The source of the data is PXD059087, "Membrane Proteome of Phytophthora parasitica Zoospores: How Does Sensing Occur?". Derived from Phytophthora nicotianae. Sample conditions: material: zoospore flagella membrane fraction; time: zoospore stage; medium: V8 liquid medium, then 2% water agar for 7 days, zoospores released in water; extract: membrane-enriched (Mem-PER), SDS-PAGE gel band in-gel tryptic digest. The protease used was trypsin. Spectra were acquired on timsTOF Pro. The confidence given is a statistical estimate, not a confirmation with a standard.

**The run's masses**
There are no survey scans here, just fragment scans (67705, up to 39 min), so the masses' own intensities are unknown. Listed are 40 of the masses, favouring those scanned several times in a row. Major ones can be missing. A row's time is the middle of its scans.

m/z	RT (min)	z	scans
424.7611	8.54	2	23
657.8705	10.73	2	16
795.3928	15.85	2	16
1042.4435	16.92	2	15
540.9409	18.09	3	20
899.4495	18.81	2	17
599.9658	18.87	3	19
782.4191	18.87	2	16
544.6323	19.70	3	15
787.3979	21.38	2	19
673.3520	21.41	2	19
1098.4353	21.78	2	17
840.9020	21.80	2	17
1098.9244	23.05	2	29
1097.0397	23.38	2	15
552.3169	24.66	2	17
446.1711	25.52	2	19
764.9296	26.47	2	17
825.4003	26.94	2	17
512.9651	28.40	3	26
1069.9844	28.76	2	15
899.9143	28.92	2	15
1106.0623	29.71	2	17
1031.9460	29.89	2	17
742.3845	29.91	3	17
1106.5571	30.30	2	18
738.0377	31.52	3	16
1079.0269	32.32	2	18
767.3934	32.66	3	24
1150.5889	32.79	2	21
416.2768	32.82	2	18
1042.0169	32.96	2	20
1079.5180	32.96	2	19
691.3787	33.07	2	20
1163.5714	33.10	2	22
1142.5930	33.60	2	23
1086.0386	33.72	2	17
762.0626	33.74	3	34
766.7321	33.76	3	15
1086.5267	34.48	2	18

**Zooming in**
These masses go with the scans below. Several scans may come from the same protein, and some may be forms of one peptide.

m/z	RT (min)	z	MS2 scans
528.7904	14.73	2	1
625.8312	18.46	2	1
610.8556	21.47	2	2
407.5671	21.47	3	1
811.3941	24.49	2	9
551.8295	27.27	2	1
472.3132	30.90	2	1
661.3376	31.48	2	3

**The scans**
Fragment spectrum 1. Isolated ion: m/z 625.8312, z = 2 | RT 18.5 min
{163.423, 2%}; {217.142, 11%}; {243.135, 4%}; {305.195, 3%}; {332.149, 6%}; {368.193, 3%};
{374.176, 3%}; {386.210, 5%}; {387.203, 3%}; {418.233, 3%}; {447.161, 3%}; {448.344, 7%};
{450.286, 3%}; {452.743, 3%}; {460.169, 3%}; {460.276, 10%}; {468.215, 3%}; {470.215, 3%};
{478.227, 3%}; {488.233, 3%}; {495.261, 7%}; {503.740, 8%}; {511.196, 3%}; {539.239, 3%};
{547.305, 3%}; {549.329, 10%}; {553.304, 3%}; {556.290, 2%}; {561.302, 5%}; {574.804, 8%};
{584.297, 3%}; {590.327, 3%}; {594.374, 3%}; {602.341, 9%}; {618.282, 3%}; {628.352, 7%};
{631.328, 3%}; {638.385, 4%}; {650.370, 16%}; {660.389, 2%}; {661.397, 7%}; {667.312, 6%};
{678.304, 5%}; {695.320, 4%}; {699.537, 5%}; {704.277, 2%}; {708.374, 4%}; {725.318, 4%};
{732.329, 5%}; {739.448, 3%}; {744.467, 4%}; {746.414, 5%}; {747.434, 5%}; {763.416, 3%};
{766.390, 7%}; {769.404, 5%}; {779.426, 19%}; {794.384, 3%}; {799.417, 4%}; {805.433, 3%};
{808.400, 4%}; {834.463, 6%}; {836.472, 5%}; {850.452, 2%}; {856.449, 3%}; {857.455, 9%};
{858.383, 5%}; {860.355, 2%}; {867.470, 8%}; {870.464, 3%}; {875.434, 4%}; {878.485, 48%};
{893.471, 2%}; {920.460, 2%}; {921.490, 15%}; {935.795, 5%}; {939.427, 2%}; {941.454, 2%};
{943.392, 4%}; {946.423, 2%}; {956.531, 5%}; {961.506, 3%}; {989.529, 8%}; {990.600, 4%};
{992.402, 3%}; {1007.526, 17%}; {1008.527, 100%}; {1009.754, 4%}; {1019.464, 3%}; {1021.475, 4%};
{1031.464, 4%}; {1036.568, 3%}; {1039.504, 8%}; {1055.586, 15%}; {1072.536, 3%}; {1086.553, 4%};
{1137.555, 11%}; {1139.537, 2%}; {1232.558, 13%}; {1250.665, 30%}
Possible identities: {"LESSSSLSALEK": "99%"}
Source protein: mannose-6-phosphate isomerase (L914_11973, W2N186)
Peak identities: b(2) = 243.14 | y(9)-NH3^2 = 452.74 | y(4) = 460.28 | y(5) = 547.31 | y(6) = 660.39 | y(7) = 747.43 | y(8) = 834.46 | y(9) = 921.49 | y(10) = 1008.53 | b(11)-H2O = 1086.55 | y(11) = 1137.56
Probable second peptide in the scan: MIEVETTTVTK/2 at m/z 626.33, with b(3) = 374.18 | y(5) = 549.33 | y(6) = 650.37 | y(8) = 878.49 | y(9) = 1007.53

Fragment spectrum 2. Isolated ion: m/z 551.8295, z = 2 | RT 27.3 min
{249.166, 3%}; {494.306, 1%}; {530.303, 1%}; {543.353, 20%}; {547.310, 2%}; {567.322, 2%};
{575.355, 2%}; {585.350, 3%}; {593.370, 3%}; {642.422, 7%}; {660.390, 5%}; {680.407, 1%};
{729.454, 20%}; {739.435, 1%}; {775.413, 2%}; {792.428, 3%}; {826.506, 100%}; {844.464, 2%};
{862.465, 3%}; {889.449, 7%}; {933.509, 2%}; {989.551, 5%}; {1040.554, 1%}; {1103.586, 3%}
Possible identities: {"LYPSVPIVSK": "99%"}
Source protein: Cytochrome P450 86A2 (AM587_10013168, A0A0W8BZP8)
Peak identities: y(5) = 543.35 | PSVPIV internal = 593.37 | y(6) = 642.42 | y(7) = 729.45 | y(8) = 826.51

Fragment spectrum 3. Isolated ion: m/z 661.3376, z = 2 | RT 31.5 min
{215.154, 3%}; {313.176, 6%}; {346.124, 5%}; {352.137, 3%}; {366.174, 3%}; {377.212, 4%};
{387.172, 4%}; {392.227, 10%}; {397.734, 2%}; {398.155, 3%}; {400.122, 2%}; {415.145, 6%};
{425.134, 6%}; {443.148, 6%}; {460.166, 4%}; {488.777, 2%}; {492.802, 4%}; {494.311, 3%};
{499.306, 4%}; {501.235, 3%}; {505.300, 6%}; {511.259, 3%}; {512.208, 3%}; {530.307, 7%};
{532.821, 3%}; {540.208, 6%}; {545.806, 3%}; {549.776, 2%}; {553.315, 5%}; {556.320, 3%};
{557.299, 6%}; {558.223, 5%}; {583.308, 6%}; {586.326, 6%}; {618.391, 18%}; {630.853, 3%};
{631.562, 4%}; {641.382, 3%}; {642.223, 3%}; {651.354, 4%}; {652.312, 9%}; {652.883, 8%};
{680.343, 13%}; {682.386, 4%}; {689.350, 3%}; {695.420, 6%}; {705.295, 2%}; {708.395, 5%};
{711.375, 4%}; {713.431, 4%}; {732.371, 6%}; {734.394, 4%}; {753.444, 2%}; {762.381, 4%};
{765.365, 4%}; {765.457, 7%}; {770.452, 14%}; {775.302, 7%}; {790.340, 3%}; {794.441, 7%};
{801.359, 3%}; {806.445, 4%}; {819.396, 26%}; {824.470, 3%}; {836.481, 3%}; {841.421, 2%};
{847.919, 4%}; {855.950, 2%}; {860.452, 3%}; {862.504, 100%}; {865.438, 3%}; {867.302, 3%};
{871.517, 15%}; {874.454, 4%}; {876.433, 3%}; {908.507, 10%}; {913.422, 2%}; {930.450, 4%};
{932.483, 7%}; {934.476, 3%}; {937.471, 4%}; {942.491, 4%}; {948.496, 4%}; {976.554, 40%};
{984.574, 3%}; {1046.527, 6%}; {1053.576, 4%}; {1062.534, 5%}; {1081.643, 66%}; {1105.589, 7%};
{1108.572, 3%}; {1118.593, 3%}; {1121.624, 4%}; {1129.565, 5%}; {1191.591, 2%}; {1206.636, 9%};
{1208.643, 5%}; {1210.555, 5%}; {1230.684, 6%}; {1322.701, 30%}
Possible identities: not identified

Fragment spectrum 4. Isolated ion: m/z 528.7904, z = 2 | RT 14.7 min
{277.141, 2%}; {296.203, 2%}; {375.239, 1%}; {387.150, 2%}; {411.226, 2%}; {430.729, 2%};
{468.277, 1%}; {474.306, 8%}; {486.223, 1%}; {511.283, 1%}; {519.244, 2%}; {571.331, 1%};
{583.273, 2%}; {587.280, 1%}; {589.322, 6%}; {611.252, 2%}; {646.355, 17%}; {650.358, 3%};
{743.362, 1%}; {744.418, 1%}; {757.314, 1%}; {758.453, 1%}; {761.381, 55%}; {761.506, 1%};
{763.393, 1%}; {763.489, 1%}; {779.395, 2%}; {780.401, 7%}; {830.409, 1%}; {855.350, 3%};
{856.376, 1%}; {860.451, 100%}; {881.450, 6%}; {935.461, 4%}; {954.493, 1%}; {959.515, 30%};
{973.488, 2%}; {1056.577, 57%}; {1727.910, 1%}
Possible identities: {"PVVDGDVVTR": "99%"}
Source protein: Reticulon-4-interacting protein 1 (AM587_10013034, W2K775)
Peak identities: y(3) = 375.24 | VDGD internal = 387.15 | b(4) = 411.23 | y(8)^2 = 430.73 | y(4) = 474.31 | b(6) = 583.27 | y(6) = 646.36 | y(7) = 761.38 | y(8) = 860.45 | y(9) = 959.52 | precursor = 1056.58

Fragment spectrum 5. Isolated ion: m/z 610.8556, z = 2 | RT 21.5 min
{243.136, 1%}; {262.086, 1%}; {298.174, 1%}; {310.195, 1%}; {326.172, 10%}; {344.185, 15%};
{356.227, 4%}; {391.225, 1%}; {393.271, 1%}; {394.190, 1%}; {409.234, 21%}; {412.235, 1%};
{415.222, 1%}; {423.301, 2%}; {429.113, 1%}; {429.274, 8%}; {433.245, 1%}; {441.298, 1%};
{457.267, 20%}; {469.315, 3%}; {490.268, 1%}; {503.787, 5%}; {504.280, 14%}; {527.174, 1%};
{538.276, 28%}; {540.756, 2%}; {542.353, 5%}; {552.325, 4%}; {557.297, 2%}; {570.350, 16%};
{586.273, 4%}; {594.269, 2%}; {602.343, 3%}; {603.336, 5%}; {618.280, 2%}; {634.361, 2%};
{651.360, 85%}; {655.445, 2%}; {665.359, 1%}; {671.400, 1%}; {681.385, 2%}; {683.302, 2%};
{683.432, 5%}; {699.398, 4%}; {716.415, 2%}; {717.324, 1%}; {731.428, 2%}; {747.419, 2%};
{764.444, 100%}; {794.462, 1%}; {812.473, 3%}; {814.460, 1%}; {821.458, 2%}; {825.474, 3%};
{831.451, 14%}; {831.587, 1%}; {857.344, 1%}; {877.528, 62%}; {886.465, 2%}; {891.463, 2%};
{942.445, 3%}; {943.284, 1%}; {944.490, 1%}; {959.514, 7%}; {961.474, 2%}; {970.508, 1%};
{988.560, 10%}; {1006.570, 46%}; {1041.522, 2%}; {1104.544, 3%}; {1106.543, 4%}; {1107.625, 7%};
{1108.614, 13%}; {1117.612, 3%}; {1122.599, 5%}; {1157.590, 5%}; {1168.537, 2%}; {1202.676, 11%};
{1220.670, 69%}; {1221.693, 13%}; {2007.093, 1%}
Possible identities: {"LTEIILEPHR": "99%"}
Source protein: Reticulon-4-interacting protein 1 (AM587_10013034, W2K775)
Peak identities: EI internal = 243.14 | b(3)-H2O = 326.17 | b(3) = 344.19 | y(3) = 409.23 | a(4) = 429.27 | b(4) = 457.27 | y(8)^2 = 503.79 | y(4) = 538.28 | a(5) = 542.35 | b(5) = 570.35 | precursor-NH3^2 = 602.34 | y(5) = 651.36 | a(6) = 655.45 | b(6) = 683.43 | y(6)-NH3 = 747.42 | y(6) = 764.44 | b(7)-H2O = 794.46 | b(7) = 812.47 | y(7) = 877.53 | y(8)-H2O = 988.56 | y(8) = 1006.57 | y(9) = 1107.63

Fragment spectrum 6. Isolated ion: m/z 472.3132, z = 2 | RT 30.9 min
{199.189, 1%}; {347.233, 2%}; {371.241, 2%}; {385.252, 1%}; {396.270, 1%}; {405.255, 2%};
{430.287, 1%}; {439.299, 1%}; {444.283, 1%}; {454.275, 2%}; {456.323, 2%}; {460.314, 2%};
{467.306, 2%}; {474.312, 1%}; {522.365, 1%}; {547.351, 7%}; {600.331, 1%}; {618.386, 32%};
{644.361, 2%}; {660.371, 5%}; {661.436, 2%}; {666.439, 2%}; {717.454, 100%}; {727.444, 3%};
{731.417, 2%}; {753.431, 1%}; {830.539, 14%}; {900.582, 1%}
Possible identities: {"LIVASLLSK": "95%"}
Source protein: Cytochrome P450 86A2 (AM587_10013168, A0A0W8BZP8)
Peak identities: y(3) = 347.23 | y(4) = 460.31 | y(5) = 547.35 | y(6) = 618.39 | y(7) = 717.45 | y(8) = 830.54

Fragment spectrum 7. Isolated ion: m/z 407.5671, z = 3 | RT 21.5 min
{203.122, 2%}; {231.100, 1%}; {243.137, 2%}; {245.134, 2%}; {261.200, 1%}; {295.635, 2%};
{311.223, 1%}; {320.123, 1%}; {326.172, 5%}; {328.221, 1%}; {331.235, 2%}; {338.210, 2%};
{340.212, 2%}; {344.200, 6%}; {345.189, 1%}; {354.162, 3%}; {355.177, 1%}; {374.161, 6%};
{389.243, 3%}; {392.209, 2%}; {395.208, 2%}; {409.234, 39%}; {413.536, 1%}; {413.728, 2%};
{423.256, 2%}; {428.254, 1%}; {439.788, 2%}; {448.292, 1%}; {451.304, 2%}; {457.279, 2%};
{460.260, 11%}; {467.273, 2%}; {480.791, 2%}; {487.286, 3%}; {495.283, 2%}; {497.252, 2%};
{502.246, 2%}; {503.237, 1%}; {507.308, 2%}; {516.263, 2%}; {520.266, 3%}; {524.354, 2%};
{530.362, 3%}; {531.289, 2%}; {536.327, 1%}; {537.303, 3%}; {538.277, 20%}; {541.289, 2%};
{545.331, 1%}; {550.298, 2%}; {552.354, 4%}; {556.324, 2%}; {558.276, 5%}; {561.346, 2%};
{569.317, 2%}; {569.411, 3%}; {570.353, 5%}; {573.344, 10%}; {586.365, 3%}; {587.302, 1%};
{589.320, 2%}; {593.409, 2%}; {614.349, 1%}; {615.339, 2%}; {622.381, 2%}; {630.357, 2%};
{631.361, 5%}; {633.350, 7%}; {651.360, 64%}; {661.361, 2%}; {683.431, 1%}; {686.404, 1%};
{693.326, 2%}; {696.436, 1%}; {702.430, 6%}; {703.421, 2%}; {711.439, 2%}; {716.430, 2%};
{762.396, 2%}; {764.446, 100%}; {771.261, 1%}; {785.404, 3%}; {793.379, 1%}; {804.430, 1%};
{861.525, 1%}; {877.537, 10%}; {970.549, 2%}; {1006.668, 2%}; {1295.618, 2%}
The same neutral mass as scan 5, at another charge and at about the same time. Shared peaks include that scan's b(5), b(6), y(3), y(4), y(5), y(6) and y(7).
Possible identities: {"LTEIILEPHR": "90%"}
Source protein: Reticulon-4-interacting protein 1 (AM587_10013034, W2K775)
Peak identities: TE internal = 231.10 | EI internal = 243.14 | b(3)-H2O = 326.17 | y(3)-NH3 = 392.21 | y(3) = 409.23 | y(8)-NH3^2 = 495.28 | y(4)-H2O = 520.27 | y(4) = 538.28 | b(5) = 570.35 | y(5)-H2O = 633.35 | y(5) = 651.36 | b(6) = 683.43 | y(6) = 764.45 | y(7) = 877.54

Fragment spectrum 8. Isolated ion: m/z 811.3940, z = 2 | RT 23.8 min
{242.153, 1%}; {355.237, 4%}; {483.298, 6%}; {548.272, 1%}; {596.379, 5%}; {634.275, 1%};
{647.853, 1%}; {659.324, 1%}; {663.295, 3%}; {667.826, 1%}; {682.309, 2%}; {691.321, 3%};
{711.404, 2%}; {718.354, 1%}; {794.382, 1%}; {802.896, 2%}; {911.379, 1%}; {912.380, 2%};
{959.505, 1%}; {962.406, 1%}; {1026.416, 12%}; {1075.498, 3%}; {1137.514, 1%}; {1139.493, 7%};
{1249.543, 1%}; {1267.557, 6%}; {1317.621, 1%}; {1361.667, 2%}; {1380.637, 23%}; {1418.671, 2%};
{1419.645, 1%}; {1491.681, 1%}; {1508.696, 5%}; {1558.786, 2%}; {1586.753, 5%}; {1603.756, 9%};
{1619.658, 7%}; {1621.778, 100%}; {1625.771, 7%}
Possible identities: {"LQLQLDTM[+15.9949]DGDAASK": "99%"}
Source protein: Reticulon-4-interacting protein 1 (AM587_10013034, W2K775)
Peak identities: b(2) = 242.15 | b(3) = 355.24 | b(4) = 483.30 | y(6) = 548.27 | b(5) = 596.38 | y(12)^2 = 634.28 | y(7) = 663.30 | y(13)-NH3^2 = 682.31 | b(6) = 711.40 | precursor-NH3^2 = 802.90 | y(9) = 911.38 | b(8) = 959.51 | y(10)-CH4SO = 962.41 | y(10) = 1026.42 | y(11)-CH4SO = 1075.50 | y(11) = 1139.49 | y(12)-H2O = 1249.54 | y(12) = 1267.56 | b(12) = 1317.62 | y(13) = 1380.64 | y(14)-NH3 = 1491.68 | y(14) = 1508.70 | precursor = 1621.78

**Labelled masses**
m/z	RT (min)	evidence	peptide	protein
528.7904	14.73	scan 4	PVVDGDVVTR	Reticulon-4-interacting protein 1 (W2K775)
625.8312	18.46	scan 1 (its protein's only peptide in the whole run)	LESSSSLSALEK	mannose-6-phosphate isomerase (W2N186) (rests on one peptide)
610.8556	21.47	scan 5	LTEIILEPHR	Reticulon-4-interacting protein 1 (W2K775)
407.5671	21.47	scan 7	LTEIILEPHR	Reticulon-4-interacting protein 1 (W2K775)
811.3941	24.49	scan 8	LQLQLDTM[+15.9949]DGDAASK	Reticulon-4-interacting protein 1 (W2K775)
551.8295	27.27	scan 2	LYPSVPIVSK	Cytochrome P450 86A2 (A0A0W8BZP8)
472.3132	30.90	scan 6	LIVASLLSK	Cytochrome P450 86A2 (A0A0W8BZP8)
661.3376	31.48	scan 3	unknown	-

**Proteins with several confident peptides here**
- Scans 2 and 6: 2 peptides of Cytochrome P450 86A2 (AM587_10013168, A0A0W8BZP8). These scans cover residues 450-459 and 541-549 of its 581 residues.
- Scans 4, 5, 7 and 8: 3 peptides of Reticulon-4-interacting protein 1 (AM587_10013034, W2K775). These scans cover residues 60-74, 97-106 and 158-167 of its 177 residues.